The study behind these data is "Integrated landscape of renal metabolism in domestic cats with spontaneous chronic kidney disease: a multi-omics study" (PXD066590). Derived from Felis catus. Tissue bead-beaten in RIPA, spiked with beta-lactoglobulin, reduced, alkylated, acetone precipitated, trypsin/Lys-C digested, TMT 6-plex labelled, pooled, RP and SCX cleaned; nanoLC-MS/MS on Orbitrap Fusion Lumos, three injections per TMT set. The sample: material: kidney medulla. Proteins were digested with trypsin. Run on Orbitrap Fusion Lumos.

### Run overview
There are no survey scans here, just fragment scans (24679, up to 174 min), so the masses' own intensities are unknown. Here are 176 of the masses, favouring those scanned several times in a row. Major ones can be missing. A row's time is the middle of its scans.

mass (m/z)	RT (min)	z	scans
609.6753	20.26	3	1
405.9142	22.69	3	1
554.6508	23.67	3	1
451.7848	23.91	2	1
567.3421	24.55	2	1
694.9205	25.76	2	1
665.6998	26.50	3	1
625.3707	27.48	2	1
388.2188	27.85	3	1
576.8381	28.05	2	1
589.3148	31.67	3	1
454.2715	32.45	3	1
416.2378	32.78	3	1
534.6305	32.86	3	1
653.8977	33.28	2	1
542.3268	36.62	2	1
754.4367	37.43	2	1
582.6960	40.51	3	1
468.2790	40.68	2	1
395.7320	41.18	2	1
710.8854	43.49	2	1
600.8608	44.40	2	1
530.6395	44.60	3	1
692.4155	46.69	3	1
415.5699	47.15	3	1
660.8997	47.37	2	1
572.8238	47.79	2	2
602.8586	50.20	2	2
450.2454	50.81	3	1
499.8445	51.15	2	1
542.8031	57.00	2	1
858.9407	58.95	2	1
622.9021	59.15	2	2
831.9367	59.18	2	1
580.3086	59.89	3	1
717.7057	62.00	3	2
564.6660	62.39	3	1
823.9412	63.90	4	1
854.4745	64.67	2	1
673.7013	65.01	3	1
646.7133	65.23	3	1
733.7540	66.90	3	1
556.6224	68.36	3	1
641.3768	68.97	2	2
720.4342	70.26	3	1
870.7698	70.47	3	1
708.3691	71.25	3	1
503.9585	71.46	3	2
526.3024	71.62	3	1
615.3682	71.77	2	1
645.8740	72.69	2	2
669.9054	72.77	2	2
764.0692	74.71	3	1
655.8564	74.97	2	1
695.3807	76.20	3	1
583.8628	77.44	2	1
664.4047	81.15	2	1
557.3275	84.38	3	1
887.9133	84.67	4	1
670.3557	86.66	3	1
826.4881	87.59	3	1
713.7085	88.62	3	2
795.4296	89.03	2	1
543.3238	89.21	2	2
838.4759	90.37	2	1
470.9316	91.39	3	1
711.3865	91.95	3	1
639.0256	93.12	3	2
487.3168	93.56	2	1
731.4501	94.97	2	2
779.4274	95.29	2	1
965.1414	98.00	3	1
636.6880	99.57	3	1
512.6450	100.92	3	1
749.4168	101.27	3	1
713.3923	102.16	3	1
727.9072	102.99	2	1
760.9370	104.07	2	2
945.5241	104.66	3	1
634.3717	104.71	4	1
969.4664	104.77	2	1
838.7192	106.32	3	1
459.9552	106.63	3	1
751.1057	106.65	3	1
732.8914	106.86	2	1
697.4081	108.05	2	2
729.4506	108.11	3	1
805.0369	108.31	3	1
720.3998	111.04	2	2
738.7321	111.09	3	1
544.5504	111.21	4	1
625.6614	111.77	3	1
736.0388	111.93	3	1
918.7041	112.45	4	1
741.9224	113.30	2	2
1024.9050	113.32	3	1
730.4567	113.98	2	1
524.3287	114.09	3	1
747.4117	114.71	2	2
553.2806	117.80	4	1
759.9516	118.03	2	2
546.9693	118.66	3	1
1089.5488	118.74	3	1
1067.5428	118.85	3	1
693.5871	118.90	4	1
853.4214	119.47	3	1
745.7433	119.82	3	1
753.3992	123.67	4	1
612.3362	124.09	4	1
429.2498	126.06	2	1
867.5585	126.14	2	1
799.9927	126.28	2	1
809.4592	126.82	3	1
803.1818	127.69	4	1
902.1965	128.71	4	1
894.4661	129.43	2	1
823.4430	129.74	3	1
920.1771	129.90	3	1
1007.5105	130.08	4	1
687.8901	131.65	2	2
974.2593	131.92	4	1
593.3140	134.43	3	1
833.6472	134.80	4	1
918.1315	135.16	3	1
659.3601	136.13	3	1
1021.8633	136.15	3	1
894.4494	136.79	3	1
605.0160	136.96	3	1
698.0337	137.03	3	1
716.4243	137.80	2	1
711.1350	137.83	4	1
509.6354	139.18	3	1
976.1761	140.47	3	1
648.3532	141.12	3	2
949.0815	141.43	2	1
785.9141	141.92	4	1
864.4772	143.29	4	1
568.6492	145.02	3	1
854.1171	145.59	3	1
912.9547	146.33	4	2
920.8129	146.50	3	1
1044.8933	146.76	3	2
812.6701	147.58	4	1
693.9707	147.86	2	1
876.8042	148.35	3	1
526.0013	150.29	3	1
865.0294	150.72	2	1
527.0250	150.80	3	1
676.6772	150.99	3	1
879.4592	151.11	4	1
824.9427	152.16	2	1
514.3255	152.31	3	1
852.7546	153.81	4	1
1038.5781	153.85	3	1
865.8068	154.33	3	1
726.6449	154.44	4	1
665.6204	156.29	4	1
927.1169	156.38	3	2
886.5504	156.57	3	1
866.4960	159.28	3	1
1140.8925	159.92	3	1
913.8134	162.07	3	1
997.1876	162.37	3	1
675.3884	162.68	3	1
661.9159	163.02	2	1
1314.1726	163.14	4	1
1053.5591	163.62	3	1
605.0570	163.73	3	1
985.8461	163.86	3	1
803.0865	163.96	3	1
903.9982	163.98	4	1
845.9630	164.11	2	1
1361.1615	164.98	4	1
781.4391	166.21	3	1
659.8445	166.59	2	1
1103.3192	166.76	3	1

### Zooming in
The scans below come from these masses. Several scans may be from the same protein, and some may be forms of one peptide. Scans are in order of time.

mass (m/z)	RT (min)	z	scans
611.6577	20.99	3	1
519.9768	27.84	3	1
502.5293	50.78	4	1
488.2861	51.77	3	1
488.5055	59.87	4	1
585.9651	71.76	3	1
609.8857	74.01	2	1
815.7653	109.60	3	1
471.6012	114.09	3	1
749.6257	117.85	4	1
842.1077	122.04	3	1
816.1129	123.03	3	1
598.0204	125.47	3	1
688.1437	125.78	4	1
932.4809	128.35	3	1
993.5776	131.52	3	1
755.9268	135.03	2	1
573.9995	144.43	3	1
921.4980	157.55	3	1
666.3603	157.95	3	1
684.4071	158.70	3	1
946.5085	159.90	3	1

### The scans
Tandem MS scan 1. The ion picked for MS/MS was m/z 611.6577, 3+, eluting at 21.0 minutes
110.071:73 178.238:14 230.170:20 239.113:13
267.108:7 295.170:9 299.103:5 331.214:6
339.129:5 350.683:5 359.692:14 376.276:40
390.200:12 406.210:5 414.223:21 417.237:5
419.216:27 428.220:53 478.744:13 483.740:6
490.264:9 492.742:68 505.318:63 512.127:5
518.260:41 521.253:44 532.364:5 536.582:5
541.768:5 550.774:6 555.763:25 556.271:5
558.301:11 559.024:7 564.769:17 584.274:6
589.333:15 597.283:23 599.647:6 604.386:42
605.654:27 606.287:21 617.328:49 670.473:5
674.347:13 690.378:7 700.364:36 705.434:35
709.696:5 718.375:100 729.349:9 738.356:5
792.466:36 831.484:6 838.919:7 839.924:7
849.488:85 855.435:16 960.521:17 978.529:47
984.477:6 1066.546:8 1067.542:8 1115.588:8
Possible peptides:
1. (tmt)-C(cam)QVTHEGSTVEK(tmt) | 99%
Protein: Ig-like domain-containing protein (A0ABI7XR57)
Interpreted peaks: {"b4": 718.38, "y6": 849.49, "immonium H": 110.07, "b6++": 492.74, "y2": 505.32, "b5++": 428.22, "b3": 617.33, "y7": 978.53, "b7++": 521.25, "y3": 604.39, "b2": 518.26, "y1": 376.28, "b4-H2O": 700.36, "y5": 792.47, "y4": 705.43, "b5-H2O++": 419.22, "precursor-H2O+++": 605.65, "b8-H2O++": 555.76, "b9-H2O++": 606.29, "tag ion": 230.17, "b8++": 564.77, "y7-H2O": 960.52, "b5": 855.44, "a3": 589.33, "int TH": 239.11, "b1": 390.20, "y8++": 558.30, "b11++": 729.35, "a2": 490.26, "y8": 1115.59, "a4": 690.38, "int HE": 267.11, "y6-H2O": 831.48, "b6": 984.48, "b6-H2O++": 483.74}

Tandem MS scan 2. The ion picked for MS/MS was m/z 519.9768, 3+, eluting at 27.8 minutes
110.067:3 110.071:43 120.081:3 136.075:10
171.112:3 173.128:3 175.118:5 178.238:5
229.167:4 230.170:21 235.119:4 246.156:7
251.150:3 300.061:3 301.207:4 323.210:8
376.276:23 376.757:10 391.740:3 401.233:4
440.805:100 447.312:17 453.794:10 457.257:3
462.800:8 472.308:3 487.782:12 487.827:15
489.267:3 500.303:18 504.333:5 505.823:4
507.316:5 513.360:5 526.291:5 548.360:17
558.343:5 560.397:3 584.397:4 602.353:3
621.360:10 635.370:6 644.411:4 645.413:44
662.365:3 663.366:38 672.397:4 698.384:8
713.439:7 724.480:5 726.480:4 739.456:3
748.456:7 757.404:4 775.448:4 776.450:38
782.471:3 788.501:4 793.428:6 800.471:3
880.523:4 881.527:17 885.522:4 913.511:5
Possible peptides:
1. (tmt)-GNVYIHPTAK(tmt) | 99%
Protein: GDP-mannose pyrophosphorylase A (GMPPA, A0ABI7ZGH5)
Interpreted peaks: {"y4": 645.41, "immonium H": 110.07, "b4": 663.37, "b5": 776.45, "y1": 376.28, "tag ion": 230.17, "b3": 500.30, "y2": 447.31, "y3": 548.36, "immonium Y": 136.08, "y4++": 323.21, "a5": 748.46, "a4": 635.37, "b6": 913.51, "b2": 401.23, "int HP": 235.12, "y5": 782.47, "int IH": 251.15, "y5++": 391.74, "a3": 472.31, "b6++": 457.26}

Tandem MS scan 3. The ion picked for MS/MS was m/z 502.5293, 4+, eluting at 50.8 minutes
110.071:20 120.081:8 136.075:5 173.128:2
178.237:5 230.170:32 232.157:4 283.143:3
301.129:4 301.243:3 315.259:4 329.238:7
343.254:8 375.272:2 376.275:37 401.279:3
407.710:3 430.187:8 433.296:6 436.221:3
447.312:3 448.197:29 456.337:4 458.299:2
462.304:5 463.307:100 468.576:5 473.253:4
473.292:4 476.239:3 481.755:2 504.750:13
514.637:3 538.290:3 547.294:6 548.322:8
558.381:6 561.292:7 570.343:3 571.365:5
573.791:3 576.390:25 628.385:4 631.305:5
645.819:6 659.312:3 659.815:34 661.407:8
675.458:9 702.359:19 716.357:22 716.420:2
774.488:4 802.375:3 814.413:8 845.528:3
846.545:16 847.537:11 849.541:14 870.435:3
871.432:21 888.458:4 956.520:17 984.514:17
Possible peptides:
1. FYHPDK(tmt)EDGLLSK(tmt) | 99%
Protein: Complement C3 (C3, A0ABI8ASN1)
Interpreted peaks: {"y2": 463.31, "y1": 376.28, "b9++": 659.82, "tag ion": 230.17, "b3": 448.20, "y3": 576.39, "b10++": 716.36, "int PDK(tmt)EDG": 871.43, "immonium H": 110.07, "b3-H2O": 430.19, "immonium F": 120.08, "int PDK(tmt)ED": 814.41, "y3-H2O": 558.38, "b8++": 631.31, "immonium Y": 136.08, "y2++": 232.16, "int DK(tmt)": 473.29, "int YH": 301.13, "int PDK(tmt)": 570.34, "b7++": 573.79, "a2": 283.14}

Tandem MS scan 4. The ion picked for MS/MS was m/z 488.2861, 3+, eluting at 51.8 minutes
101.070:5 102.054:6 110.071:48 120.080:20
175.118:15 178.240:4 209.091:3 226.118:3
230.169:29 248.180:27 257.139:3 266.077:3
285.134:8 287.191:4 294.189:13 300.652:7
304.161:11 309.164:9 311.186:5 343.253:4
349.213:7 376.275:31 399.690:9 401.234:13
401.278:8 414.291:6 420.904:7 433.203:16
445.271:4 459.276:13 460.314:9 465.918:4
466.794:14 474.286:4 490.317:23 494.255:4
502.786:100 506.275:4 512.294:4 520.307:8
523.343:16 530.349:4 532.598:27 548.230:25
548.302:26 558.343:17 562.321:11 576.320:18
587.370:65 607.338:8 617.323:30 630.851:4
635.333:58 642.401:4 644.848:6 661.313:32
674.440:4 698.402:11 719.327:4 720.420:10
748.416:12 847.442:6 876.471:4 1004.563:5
Possible peptides:
1. (tmt)-GNFSIQPNK(tmt) | 99%
Protein: NADH-cytochrome b5 reductase (CYB5R1, A0ABI7XJ57)
Interpreted peaks: {"y3": 587.37, "b4": 635.33, "y1": 376.28, "b4-H2O": 617.32, "tag ion": 230.17, "b3": 548.30, "y2": 490.32, "immonium F": 120.08, "b2": 401.23, "y3++": 294.19, "b5": 748.42, "y4-NH3": 698.40, "a5": 720.42, "a4": 607.34, "a3": 520.31, "immonium Q": 101.07, "b1": 287.19, "b6": 876.47}

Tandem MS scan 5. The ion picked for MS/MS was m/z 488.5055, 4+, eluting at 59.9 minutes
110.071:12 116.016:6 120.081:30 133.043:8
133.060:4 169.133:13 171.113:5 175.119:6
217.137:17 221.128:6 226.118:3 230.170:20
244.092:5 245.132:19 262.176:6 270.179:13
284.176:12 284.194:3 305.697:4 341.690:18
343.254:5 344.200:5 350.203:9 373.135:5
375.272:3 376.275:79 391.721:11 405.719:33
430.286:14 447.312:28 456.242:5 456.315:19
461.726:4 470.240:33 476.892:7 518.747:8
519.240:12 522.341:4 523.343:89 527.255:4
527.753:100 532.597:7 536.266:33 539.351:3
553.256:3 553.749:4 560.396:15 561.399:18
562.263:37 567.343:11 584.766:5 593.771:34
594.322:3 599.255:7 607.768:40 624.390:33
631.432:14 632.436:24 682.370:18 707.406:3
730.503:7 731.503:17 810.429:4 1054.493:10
Possible peptides:
1. (tmt)-ISHDQEDC(cam)LTFK(tmt) | 99%
Protein: Complement C3 (C3, A0ABI8ASN1)
Interpreted peaks: {"b7++": 527.75, "y2": 523.34, "y1": 376.28, "b8++": 607.77, "y3": 624.39, "b6++": 470.24, "b5++": 405.72, "immonium F": 120.08, "tag ion": 230.17, "b4++": 341.69, "b4": 682.37, "b2": 430.29, "b3++": 284.18, "immonium H": 110.07, "b7-NH3++": 519.24, "b3": 567.34, "b7": 1054.49, "b7-H2O++": 518.75, "immonium C(cam)": 133.04, "b8-NH3++": 599.26, "y2++": 262.18, "int DQ": 244.09, "b1": 343.25, "int DQE": 373.14, "b6-NH3++": 461.73, "b5": 810.43, "a3": 539.35}

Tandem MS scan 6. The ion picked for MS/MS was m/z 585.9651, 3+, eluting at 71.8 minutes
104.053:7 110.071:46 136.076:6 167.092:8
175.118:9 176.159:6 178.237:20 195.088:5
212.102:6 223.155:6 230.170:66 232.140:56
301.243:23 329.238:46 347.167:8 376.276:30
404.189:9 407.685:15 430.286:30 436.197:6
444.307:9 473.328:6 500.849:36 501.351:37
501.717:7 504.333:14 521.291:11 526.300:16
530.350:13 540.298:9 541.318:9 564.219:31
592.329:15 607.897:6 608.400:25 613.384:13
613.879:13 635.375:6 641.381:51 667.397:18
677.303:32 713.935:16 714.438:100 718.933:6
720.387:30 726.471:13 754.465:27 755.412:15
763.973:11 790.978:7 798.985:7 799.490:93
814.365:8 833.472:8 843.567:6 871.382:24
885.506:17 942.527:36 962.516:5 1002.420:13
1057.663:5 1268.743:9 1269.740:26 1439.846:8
Possible peptides:
1. (tmt)-VTPNLMGHLC(cam)GN(deam)GR | 99%
Protein: Extracellular matrix protein 1 (ECM1, A0ABI7ZTE5)
Interpreted peaks: {"tag ion": 230.17, "y2": 232.14, "b4": 641.38, "b1": 329.24, "immonium H": 110.07, "b7": 942.53, "y6": 677.30, "y5": 564.22, "b2": 430.29, "b5": 754.47, "y8": 871.38, "a1": 301.24, "b6": 885.51, "y7++": 407.69, "a5": 726.47, "a4": 613.38, "y9": 1002.42, "y4": 404.19, "b8++": 540.30, "y1": 175.12, "y7": 814.37, "y3": 347.17, "y9++": 501.72, "immonium M": 104.05, "y8++": 436.20}

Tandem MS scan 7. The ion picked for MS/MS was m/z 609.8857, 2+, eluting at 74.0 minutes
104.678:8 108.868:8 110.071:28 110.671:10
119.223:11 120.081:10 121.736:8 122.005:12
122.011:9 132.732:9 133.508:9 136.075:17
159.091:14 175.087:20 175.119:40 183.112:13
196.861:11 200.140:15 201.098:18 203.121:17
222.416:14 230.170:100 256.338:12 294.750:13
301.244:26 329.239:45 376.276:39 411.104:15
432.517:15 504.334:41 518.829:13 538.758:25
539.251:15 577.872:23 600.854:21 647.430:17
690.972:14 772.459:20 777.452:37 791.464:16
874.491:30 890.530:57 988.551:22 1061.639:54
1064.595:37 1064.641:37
Possible peptides:
1. (tmt)-VIC(cam)LGAK(tmt) | 95%
Protein: gamma-glutamylcyclotransferase (GGCT, A0ABI7Y8X8)
Interpreted peaks: {"tag ion": 230.17, "y6": 890.53, "b1": 329.24, "y3": 504.33, "y1": 376.28, "y5": 777.45, "a1": 301.24, "b5": 772.46}

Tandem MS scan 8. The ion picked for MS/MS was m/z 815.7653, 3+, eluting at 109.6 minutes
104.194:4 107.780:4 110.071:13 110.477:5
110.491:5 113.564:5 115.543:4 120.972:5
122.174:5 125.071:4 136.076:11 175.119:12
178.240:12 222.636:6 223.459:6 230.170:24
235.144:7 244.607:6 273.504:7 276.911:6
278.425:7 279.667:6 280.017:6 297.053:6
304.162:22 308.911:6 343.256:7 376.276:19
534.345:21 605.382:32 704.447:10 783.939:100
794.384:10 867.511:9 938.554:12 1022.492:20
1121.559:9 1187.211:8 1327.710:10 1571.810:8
Possible peptides:
1. HTLGQQEVEVDGLTAYVAGTK(tmt) | 90%
Protein: N-acetylglucosamine-6-phosphate deacetylase (GTPBP3, A0ABI7WKQ7)
Interpreted peaks: {"y4": 605.38, "tag ion": 230.17, "y3": 534.35, "b9": 1022.49, "y1": 376.28, "immonium H": 110.07, "y7": 938.55, "immonium Y": 136.08, "y5": 704.45, "b7": 794.38, "b10": 1121.56, "y6": 867.51}

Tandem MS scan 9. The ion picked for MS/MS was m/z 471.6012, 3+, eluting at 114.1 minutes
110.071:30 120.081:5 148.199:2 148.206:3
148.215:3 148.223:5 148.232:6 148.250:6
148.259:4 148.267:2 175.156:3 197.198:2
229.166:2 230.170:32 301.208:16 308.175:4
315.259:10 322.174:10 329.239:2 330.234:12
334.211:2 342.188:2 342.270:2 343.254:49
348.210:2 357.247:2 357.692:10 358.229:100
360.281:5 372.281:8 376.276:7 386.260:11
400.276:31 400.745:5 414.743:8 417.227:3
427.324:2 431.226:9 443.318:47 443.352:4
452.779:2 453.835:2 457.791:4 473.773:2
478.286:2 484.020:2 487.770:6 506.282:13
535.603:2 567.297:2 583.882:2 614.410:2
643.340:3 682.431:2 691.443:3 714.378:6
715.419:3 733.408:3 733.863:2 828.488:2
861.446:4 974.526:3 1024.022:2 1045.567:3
Possible peptides:
1. (tmt)-FEHAFLAHVI | 95%
Protein: ATP synthase subunit alpha (ATP5F1A, A0ABI7YD11)
Interpreted peaks: {"tag ion": 230.17, "immonium H": 110.07, "b2": 506.28, "b4++": 357.69, "b3++": 322.17, "b5++": 431.23, "b6++": 487.77, "b4": 714.38, "immonium F": 120.08, "b5": 861.45, "b7": 1045.57, "b6": 974.53, "b3": 643.34, "a2": 478.29}

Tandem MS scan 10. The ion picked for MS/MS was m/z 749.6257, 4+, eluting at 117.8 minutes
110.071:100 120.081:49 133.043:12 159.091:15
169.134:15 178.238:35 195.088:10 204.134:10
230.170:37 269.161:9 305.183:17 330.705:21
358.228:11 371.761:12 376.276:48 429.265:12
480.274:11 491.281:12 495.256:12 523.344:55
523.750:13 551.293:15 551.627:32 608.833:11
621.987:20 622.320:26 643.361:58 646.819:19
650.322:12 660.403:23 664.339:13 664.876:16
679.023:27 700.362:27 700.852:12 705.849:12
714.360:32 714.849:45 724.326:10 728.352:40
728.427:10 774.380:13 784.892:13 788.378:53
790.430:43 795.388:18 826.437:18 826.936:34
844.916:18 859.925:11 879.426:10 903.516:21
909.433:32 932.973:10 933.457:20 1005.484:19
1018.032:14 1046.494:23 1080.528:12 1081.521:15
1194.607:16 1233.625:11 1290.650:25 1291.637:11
Possible peptides:
1. (tmt)-QAVDFLSNEGHIYSTVDDDHFK(tmt) | 99%
Protein: Replication protein A C-terminal domain-containing protein (RPA2, A0ABI7Z4X7)
Interpreted peaks: {"immonium H": 110.07, "b4": 643.36, "y2": 523.34, "immonium F": 120.08, "y1": 376.28, "b5": 790.43, "y10++": 728.35, "tag ion": 230.17, "b11++": 714.36, "b10": 1290.65, "y3": 660.40, "b6": 903.52, "y3++": 330.71, "y6": 1005.48, "y9++": 646.82, "y12-NH3++": 844.92, "y11++": 784.89, "b2": 429.27, "b11-NH3++": 705.85, "b1": 358.23, "b9": 1233.63, "int GH": 195.09}

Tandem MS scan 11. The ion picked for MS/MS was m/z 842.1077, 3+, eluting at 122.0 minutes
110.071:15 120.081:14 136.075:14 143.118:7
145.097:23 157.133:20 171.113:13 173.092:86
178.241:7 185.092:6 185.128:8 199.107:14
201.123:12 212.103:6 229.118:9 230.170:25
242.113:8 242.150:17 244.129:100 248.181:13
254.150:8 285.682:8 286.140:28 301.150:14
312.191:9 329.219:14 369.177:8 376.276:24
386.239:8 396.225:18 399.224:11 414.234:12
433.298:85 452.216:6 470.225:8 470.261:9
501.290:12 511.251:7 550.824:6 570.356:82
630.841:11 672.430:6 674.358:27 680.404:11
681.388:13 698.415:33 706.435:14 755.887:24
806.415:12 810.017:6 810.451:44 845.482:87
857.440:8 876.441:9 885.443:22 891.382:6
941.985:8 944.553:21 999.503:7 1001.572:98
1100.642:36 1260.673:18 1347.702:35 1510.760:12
Possible peptides:
1. TAAIGIDLGTTYSC(cam)VGVFQHGK(tmt) | 99%
Protein: Heat shock protein family A (Hsp70) member 1B (LOC105260573, A0ABI7Y0D6)
Interpreted peaks: {"b3": 244.13, "y7": 1001.57, "y5": 845.48, "b2": 173.09, "y2": 433.30, "y3": 570.36, "y8": 1100.64, "y10": 1347.70, "y4": 698.42, "int GID": 286.14, "y10++": 674.36, "tag ion": 230.17, "y1": 376.28, "y11++": 755.89, "a2": 145.10, "y14++": 885.44, "y6": 944.55, "int AI-CO": 157.13, "y9": 1260.67, "b5-H2O": 396.23, "int AIG": 242.15, "immonium H": 110.07, "immonium Y": 136.08, "immonium F": 120.08, "int IG": 171.11, "y4-NH3": 681.39, "y12++": 806.42, "y11": 1510.76, "int ID-CO": 201.12, "b5": 414.23, "y7++": 501.29, "int IGID": 399.22, "y4-H2O": 680.40, "y9++": 630.84, "y14-H2O++": 876.44, "int ID": 229.12, "y15++": 941.99, "int AI": 185.13, "y3++": 285.68, "a5": 386.24, "int IG-CO": 143.12, "y16++": 999.50, "y8++": 550.82}

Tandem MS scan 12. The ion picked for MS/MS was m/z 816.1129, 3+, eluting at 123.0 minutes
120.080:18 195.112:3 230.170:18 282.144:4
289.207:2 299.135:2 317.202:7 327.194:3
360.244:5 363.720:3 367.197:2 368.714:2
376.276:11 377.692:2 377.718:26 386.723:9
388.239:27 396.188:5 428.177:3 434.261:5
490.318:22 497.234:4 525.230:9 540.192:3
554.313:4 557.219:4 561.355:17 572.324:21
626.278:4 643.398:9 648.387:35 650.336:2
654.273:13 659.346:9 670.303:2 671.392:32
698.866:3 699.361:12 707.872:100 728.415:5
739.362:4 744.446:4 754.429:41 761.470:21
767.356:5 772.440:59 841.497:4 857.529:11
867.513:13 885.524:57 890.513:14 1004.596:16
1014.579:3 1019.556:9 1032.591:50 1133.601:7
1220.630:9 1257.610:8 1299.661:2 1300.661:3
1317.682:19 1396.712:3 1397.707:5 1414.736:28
Possible peptides:
1. (tmt)-SAPSVTLFPPSNEELSANK(tmt) | 99%
Protein: Ig-like domain-containing protein (A0ABI7XR57)
Interpreted peaks: {"y11++": 707.87, "b6": 772.44, "b7": 885.52, "b8": 1032.59, "b6-H2O": 754.43, "y4": 648.39, "b5": 671.39, "y11": 1414.74, "b2": 388.24, "y2": 490.32, "y5": 761.47, "b4": 572.32, "y10": 1317.68, "immonium F": 120.08, "tag ion": 230.17, "y3": 561.36, "a8": 1004.60, "y6": 890.51, "int PPSNEE": 654.27, "b7-H2O": 867.51, "y11-NH3++": 699.36, "y1": 376.28, "a7": 857.53, "y9": 1220.63, "a5": 643.40, "int PPSNE": 525.23, "y7": 1019.56, "y10++": 659.35, "b1": 317.20, "y8": 1133.60, "a2": 360.24, "int PPSN": 396.19, "y11-NH3": 1397.71, "b4-H2O": 554.31, "int PPS": 282.14, "int PSNEE": 557.22, "y5-NH3": 744.45, "y11-H2O++": 698.87, "y10-NH3": 1300.66, "int PSNE": 428.18, "int PP": 195.11, "b8-H2O": 1014.58, "int PSN": 299.14, "y10-H2O": 1299.66, "y10-H2O++": 650.34, "int PSNEEL": 670.30, "a1": 289.21}

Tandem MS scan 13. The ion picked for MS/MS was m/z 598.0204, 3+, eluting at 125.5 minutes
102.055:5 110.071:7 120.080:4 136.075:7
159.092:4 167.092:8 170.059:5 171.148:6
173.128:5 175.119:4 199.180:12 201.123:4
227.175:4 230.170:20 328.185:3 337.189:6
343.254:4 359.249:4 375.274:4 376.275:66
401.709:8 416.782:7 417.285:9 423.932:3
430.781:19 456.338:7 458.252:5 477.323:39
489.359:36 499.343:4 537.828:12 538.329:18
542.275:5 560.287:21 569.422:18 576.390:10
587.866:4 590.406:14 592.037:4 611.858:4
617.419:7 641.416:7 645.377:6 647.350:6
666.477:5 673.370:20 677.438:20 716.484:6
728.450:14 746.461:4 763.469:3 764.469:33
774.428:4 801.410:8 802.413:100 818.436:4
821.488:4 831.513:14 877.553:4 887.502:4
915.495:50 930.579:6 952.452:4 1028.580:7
Possible peptides:
1. (tmt)-ENSIEILSSTIK(tmt) | 99%
Protein: CXXC motif containing zinc binding protein (CZIB, A0ABI7ZFX6)
Interpreted peaks: {"b5": 802.41, "y1": 376.28, "b6": 915.50, "y2": 489.36, "y5": 764.47, "b3": 560.29, "y4": 677.44, "b4": 673.37, "tag ion": 230.17, "y3": 590.41, "int IL-CO": 199.18, "b7": 1028.58, "a4": 645.38, "b3-H2O": 542.28, "int SI-CO": 173.13, "immonium E": 102.06, "int SI": 201.12, "y6": 877.55, "y5-H2O": 746.46, "a6": 887.50, "int IL": 227.18, "y1-NH3": 359.25}

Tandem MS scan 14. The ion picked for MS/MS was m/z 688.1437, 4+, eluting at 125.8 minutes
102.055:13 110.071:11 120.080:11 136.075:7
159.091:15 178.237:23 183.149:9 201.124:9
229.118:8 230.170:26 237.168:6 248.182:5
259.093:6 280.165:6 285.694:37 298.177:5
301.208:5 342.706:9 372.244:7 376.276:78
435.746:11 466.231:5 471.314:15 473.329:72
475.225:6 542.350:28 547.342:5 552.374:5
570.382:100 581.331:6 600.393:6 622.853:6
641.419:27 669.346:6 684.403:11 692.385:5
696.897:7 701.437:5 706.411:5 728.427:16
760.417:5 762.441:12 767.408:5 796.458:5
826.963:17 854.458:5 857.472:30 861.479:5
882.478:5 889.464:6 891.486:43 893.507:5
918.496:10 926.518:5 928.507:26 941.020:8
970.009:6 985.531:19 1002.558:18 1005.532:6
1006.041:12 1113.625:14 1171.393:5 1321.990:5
Possible peptides:
1. AAVAWEAGK(tmt)PLSIEEVEVAPPK(tmt) | 99%
Protein: S-(hydroxymethyl)glutathione dehydrogenase (ADH5, A0ABI7ZZ88)
Interpreted peaks: {"y3": 570.38, "y1": 376.28, "y2": 473.33, "b15++": 891.49, "y3++": 285.69, "y4": 641.42, "tag ion": 230.17, "b14++": 826.96, "immonium W": 159.09, "b9": 1113.63, "immonium E": 102.06, "b17++ isotope": 1006.04, "b13++": 762.44, "y15+++": 684.40, "int LS": 201.12, "int EV": 229.12, "b16++": 941.02, "b12-H2O++": 696.90, "int EE": 259.09, "int PLSIEE": 669.35, "int PLS-H2O": 280.17, "y2++": 237.17, "b17++": 1005.53, "b15-H2O++": 882.48, "int PLS": 298.18, "y3-H2O": 552.37, "y21+++": 893.51}

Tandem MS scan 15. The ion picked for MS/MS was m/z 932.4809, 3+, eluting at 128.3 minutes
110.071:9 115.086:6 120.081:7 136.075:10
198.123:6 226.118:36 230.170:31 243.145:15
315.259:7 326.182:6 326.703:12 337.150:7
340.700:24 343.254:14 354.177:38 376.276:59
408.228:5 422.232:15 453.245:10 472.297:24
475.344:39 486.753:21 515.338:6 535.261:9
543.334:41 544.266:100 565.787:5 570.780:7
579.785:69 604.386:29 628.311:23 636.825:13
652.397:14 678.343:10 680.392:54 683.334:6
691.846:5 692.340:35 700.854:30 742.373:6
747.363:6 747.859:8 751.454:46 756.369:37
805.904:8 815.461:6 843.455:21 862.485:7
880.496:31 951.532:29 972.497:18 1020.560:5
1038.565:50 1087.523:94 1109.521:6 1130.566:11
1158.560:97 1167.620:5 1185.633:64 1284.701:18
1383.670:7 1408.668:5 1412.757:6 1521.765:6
Possible peptides:
1. (tmt)-IEAHYEDAPQQVFSAEFEVK(tmt) | 99%
Protein: Complement C3 (C3, A0ABI8ASN1)
Interpreted peaks: {"b7++": 544.27, "b8": 1158.56, "b7": 1087.52, "b8++": 579.79, "y8": 1185.63, "y1": 376.28, "b4": 680.39, "y7": 1038.57, "y4": 751.45, "b3": 543.33, "y2": 475.34, "int PQQ": 354.18, "b11++": 756.37, "int PQ": 226.12, "b10++": 692.34, "tag ion": 230.17, "y5": 880.50, "y3": 604.39, "y6": 951.53, "b4++": 340.70, "b2": 472.30, "b9++": 628.31, "b5": 843.46, "b6++": 486.75, "y9": 1284.70, "b6": 972.50, "b5++": 422.23, "a4": 652.40, "b1": 343.25, "a8": 1130.57, "int PQQV": 453.25, "immonium Y": 136.08, "immonium H": 110.07, "b7-H2O++": 535.26, "b12++": 805.90, "b11-NH3++": 747.86, "b8-H2O++": 570.78, "b10": 1383.67, "a1": 315.26, "immonium F": 120.08, "y5-H2O": 862.49, "int PQ-CO": 198.12, "a5": 815.46, "a3": 515.34, "b10-H2O++": 683.33, "y10": 1412.76, "b11-H2O++": 747.36, "y8-H2O": 1167.62, "y7-H2O": 1020.56}

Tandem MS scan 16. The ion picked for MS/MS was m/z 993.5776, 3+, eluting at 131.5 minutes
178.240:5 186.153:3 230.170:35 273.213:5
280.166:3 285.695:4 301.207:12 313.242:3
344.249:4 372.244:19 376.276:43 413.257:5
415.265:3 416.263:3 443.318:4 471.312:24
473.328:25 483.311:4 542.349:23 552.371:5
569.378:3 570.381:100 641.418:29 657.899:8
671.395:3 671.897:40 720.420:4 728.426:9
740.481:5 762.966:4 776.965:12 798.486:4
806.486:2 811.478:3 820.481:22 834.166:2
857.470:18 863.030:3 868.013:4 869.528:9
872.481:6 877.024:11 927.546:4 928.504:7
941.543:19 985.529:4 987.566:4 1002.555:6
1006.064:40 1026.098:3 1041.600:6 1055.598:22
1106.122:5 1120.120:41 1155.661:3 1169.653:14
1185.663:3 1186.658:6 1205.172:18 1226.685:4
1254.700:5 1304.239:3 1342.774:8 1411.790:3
Against scan 14, this peptide measures about 229.17 Da heavier. Shared peaks include scan 14's y1, y2, y3, y3++ and y4. Shifted by that mass, divided by the ion's charge: that scan's b9 to 1342.77, b13++ to 877.02, b14++ to 941.54, b15++ to 1006.06, b16++ to 1055.60.
Possible peptides:
1. (tmt)-AAVAWEAGK(tmt)PLSIEEVEVAPPK(tmt) | 99%
Protein: S-(hydroxymethyl)glutathione dehydrogenase (ADH5, A0ABI7ZZ88)
Interpreted peaks: {"y3": 570.38, "y1": 376.28, "b17++": 1120.12, "b15++": 1006.06, "b9++": 671.90, "tag ion": 230.17, "y4": 641.42, "y2": 473.33, "b3": 471.31, "b4": 542.35, "b12++": 820.48, "b16++": 1055.60, "b14++": 941.54, "b2": 372.24, "b19++": 1205.17, "b6": 857.47, "b18++": 1169.65, "b1": 301.21, "b11++": 776.97, "b13++": 877.02, "b5": 728.43, "y6": 869.53, "b9": 1342.77, "b7": 928.50, "y5": 740.48, "a1": 273.21, "y3-H2O": 552.37, "y19++": 1254.70, "y9": 1226.69, "a2": 344.25, "precursor-H2O+++": 987.57, "b13-H2O++": 868.01, "y3++": 285.70, "a3": 443.32, "b8": 985.53, "b10++": 720.42, "b12-H2O++": 811.48, "y20++": 1304.24}

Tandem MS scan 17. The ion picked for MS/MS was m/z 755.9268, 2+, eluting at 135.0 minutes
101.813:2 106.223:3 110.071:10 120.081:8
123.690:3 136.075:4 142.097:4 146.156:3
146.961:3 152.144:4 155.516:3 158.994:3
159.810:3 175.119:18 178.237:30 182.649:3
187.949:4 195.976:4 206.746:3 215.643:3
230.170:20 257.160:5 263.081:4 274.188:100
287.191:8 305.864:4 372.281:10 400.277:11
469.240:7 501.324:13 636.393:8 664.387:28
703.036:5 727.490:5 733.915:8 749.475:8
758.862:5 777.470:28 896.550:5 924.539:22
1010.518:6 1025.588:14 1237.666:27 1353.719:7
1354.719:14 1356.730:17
Possible peptides:
1. (tmt)-GLTYLFTPDVR | 99%
Protein: Transporter (SLC6A18, A0ABI7VSZ6)
Interpreted peaks: {"y2": 274.19, "b5": 777.47, "b4": 664.39, "b9": 1237.67, "b6": 924.54, "tag ion": 230.17, "y1": 175.12, "b7": 1025.59, "b3": 501.32, "b2": 400.28, "a2": 372.28, "a4": 636.39, "a5": 749.48, "b1": 287.19, "immonium F": 120.08, "y4-NH3": 469.24, "y2-NH3": 257.16, "a6": 896.55, "immonium Y": 136.08}

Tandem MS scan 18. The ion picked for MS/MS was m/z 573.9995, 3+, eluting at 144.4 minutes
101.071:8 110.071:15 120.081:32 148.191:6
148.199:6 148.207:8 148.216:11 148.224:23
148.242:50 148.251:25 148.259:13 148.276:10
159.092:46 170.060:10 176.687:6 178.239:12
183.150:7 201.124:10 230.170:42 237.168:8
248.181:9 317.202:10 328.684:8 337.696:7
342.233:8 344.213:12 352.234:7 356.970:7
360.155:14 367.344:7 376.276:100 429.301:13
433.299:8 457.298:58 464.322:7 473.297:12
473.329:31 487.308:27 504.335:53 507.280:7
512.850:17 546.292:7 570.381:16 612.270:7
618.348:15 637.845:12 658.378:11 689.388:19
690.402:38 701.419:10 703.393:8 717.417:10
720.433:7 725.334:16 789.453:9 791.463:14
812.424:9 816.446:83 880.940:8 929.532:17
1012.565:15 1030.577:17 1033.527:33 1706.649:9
Possible peptides:
1. (tmt)-NLPFDLTWQK(tmt) | 99%
Protein: RRM domain-containing protein (MYEF2, A0ABI7X9Q1)
Interpreted peaks: {"y1": 376.28, "b5": 816.45, "b2": 457.30, "y2": 504.34, "immonium W": 159.09, "tag ion": 230.17, "immonium F": 120.08, "y2-NH3": 487.31, "b6": 929.53, "b7": 1030.58, "b7-H2O": 1012.57, "int PFD": 360.16, "y4": 791.46, "a2": 429.30, "b1": 344.21, "b4": 701.42, "immonium Q": 101.07}

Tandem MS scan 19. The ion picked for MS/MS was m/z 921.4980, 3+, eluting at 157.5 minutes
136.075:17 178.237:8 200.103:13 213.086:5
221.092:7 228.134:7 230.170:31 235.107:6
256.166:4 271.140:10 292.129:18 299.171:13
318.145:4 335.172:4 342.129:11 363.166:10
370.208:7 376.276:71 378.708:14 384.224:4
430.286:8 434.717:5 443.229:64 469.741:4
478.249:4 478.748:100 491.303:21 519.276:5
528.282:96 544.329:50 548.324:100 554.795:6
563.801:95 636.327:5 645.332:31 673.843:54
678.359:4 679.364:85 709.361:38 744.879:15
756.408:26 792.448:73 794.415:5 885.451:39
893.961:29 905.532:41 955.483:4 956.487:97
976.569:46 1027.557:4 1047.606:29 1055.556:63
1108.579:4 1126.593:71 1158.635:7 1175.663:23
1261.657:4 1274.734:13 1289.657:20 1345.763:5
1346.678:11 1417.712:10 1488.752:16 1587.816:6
Possible peptides:
1. (tmt)-SINPDEAVAYGAAVQAAILMGDK(tmt) | 99%
Protein: Heat shock protein family A (Hsp70) member 1B (LOC105260573, A0ABI7Y0D6)
Interpreted peaks: {"y3": 548.32, "b7": 956.49, "y4": 679.36, "y5": 792.45, "y1": 376.28, "b9": 1126.59, "b8": 1055.56, "b3": 544.33, "y7": 976.57, "y6": 905.53, "b6": 885.45, "tag ion": 230.17, "y8": 1047.61, "b5": 756.41, "y9": 1175.66, "y2": 491.30, "b10": 1289.66, "int AYG": 292.13, "immonium Y": 136.08, "b13": 1488.75, "y10": 1274.73, "int AVQ": 299.17, "int QA": 200.10, "int PDE": 342.13, "b11": 1346.68, "int AYGA": 363.17, "b12": 1417.71, "int QAA": 271.14, "b2": 430.29, "int AAVQ": 370.21, "int IN": 228.13, "int YG": 221.09, "y9-NH3": 1158.64, "b14": 1587.82, "int AY": 235.11, "y11": 1345.76, "int PD": 213.09, "a10": 1261.66, "b9-H2O": 1108.58, "int QAAI": 384.22, "int AAI": 256.17, "a8": 1027.56}

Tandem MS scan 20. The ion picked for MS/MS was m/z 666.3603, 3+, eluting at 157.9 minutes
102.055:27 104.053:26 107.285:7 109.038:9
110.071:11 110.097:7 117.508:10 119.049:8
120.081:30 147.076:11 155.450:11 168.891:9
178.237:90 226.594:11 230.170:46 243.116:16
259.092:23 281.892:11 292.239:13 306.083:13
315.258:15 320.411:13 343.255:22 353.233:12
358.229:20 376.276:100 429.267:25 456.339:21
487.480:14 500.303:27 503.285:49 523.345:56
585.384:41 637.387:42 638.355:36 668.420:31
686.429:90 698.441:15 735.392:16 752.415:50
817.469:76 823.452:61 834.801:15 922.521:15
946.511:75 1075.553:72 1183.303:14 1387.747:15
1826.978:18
Possible peptides:
1. (tmt)-IIETMEEVADNFK(tmt) | 99%
Protein: DNA mismatch repair protein (MSH6, A0ABI7X665)
Interpreted peaks: {"y1": 376.28, "b4": 686.43, "b5": 817.47, "b6": 946.51, "b7": 1075.55, "y5": 823.45, "y2": 523.35, "y4": 752.42, "tag ion": 230.17, "y3": 637.39, "b3": 585.38, "b4-H2O": 668.42, "immonium F": 120.08, "immonium E": 102.06, "immonium M": 104.05, "int EE": 259.09, "b1": 343.26, "b2": 456.34, "y4-NH3": 735.39, "y6": 922.52, "a1": 315.26}

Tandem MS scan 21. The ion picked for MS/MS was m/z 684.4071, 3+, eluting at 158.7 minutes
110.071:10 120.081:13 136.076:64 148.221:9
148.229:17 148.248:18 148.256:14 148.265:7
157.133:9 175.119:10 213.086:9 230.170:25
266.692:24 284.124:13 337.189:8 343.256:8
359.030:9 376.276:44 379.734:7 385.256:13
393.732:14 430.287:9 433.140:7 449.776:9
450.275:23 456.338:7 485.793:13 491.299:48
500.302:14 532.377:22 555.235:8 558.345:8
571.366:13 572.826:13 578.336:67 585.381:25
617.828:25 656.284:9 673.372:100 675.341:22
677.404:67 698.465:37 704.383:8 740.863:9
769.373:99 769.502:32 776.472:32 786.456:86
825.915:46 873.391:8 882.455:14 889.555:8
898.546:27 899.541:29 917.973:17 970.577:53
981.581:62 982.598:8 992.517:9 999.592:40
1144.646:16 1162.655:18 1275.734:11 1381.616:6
Possible peptides:
1. (tmt)-ILEIAETYLVVSDK(tmt) | 99%
Protein: Tubulin-specific chaperone D (TBCD, A0ABI7WK70)
Interpreted peaks: {"y4": 677.40, "y3": 578.34, "immonium Y": 136.08, "b7-H2O": 981.58, "y2": 491.30, "y1": 376.28, "b7": 999.59, "b4": 698.47, "y5": 776.47, "b5": 769.50, "b6": 898.55, "tag ion": 230.17, "b3": 585.38, "b8": 1162.66, "b8-H2O": 1144.65, "b9": 1275.73, "y6": 889.56, "b1": 343.26, "y5-H2O++": 379.73, "b2": 456.34}

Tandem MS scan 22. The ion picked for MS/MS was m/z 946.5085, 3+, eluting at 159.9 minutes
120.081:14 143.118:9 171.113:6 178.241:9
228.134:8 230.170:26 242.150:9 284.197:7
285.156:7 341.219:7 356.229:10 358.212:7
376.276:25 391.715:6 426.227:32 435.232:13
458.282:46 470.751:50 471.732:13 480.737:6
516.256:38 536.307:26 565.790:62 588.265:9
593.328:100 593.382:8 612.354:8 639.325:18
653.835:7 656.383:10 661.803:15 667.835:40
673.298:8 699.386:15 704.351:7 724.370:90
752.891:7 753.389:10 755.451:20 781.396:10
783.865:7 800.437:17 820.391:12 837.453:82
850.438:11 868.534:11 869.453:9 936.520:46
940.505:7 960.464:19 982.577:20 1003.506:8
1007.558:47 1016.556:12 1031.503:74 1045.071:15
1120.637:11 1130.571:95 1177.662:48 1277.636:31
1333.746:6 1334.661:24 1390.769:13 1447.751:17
Possible peptides:
1. (tmt)-VEPGSTC(cam)AVFGLGGVGLAVIMGC(cam)K(tmt) | 99%
Protein: S-(hydroxymethyl)glutathione dehydrogenase (ADH5, A0ABI7ZZ88)
Interpreted peaks: {"y3": 593.33, "b9": 1130.57, "y4": 724.37, "y5": 837.45, "b8": 1031.50, "y9": 1177.66, "y7": 1007.56, "y6": 936.52, "b2": 458.28, "b10": 1277.64, "y2": 536.31, "tag ion": 230.17, "y1": 376.28, "b11": 1334.66, "b7": 960.46, "b12": 1447.75, "b6": 800.44, "b5": 699.39, "immonium F": 120.08, "y12": 1390.77, "y8": 1120.64, "int AV-CO": 143.12, "int GLA": 242.15, "int GLG": 228.13, "a8": 1003.51, "b4": 612.35, "int VGLA": 341.22, "precursor-H2O+++": 940.51, "int GLGG": 285.16, "int LAV": 284.20, "y11": 1333.75, "int AV": 171.11}

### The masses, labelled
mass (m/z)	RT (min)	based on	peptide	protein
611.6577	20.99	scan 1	(tmt)-C(cam)QVTHEGSTVEK(tmt)	Ig-like domain-containing protein (A0ABI7XR57)
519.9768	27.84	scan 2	(tmt)-GNVYIHPTAK(tmt)	GMPPA
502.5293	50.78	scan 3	FYHPDK(tmt)EDGLLSK(tmt)	Complement C3 (A0ABI8ASN1)
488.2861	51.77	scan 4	(tmt)-GNFSIQPNK(tmt)	CYB5R1
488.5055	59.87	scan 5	(tmt)-ISHDQEDC(cam)LTFK(tmt)	Complement C3 (A0ABI8ASN1)
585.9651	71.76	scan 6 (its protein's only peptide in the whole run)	(tmt)-VTPNLMGHLC(cam)GN(deam)GR	ECM1 (rests on one peptide)
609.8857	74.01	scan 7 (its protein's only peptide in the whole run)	(tmt)-VIC(cam)LGAK(tmt)	GGCT (rests on one peptide)
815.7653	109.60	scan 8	HTLGQQEVEVDGLTAYVAGTK(tmt)	GTPBP3
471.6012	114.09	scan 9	(tmt)-FEHAFLAHVI	ATP5F1A
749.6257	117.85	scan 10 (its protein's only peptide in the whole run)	(tmt)-QAVDFLSNEGHIYSTVDDDHFK(tmt)	RPA2 (rests on one peptide)
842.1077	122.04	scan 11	TAAIGIDLGTTYSC(cam)VGVFQHGK(tmt)	Heat shock protein family A (Hsp70) member 1B (A0ABI7Y0D6)
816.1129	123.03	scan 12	(tmt)-SAPSVTLFPPSNEELSANK(tmt)	Ig-like domain-containing protein (A0ABI7XR57)
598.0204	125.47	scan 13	(tmt)-ENSIEILSSTIK(tmt)	CZIB
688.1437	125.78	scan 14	AAVAWEAGK(tmt)PLSIEEVEVAPPK(tmt)	ADH5
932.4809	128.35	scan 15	(tmt)-IEAHYEDAPQQVFSAEFEVK(tmt)	Complement C3 (A0ABI8ASN1)
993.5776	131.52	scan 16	(tmt)-AAVAWEAGK(tmt)PLSIEEVEVAPPK(tmt)	ADH5
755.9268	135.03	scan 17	(tmt)-GLTYLFTPDVR	SLC6A18
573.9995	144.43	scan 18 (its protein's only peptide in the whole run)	(tmt)-NLPFDLTWQK(tmt)	MYEF2 (rests on one peptide)
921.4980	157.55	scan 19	(tmt)-SINPDEAVAYGAAVQAAILMGDK(tmt)	Heat shock protein family A (Hsp70) member 1B (A0ABI7Y0D6)
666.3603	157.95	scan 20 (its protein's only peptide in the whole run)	(tmt)-IIETMEEVADNFK(tmt)	MSH6 (rests on one peptide)
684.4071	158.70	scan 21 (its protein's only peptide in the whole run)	(tmt)-ILEIAETYLVVSDK(tmt)	TBCD (rests on one peptide)
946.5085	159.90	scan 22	(tmt)-VEPGSTC(cam)AVFGLGGVGLAVIMGC(cam)K(tmt)	ADH5

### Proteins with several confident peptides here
- Scans 1 and 12: 2 peptides of Ig-like domain-containing protein (A0ABI7XR57). These scans cover residues 5-23 and 87-98 of its 106 residues.
- Scans 3, 5 and 15: 3 peptides of Complement C3 (C3, A0ABI8ASN1). These scans cover residues 206-225, 1529-1540 and 1570-1582 of its 1741 residues.
- Scans 11 and 19: 2 peptides of Heat shock protein family A (Hsp70) member 1B (LOC105260573, A0ABI7Y0D6). These scans cover residues 4-25 and 362-384 of its 641 residues.
- Scans 14, 16 and 22: 2 peptides of S-(hydroxymethyl)glutathione dehydrogenase (ADH5, A0ABI7ZZ88). These scans cover residues 10-31 and 189-212 of its 374 residues.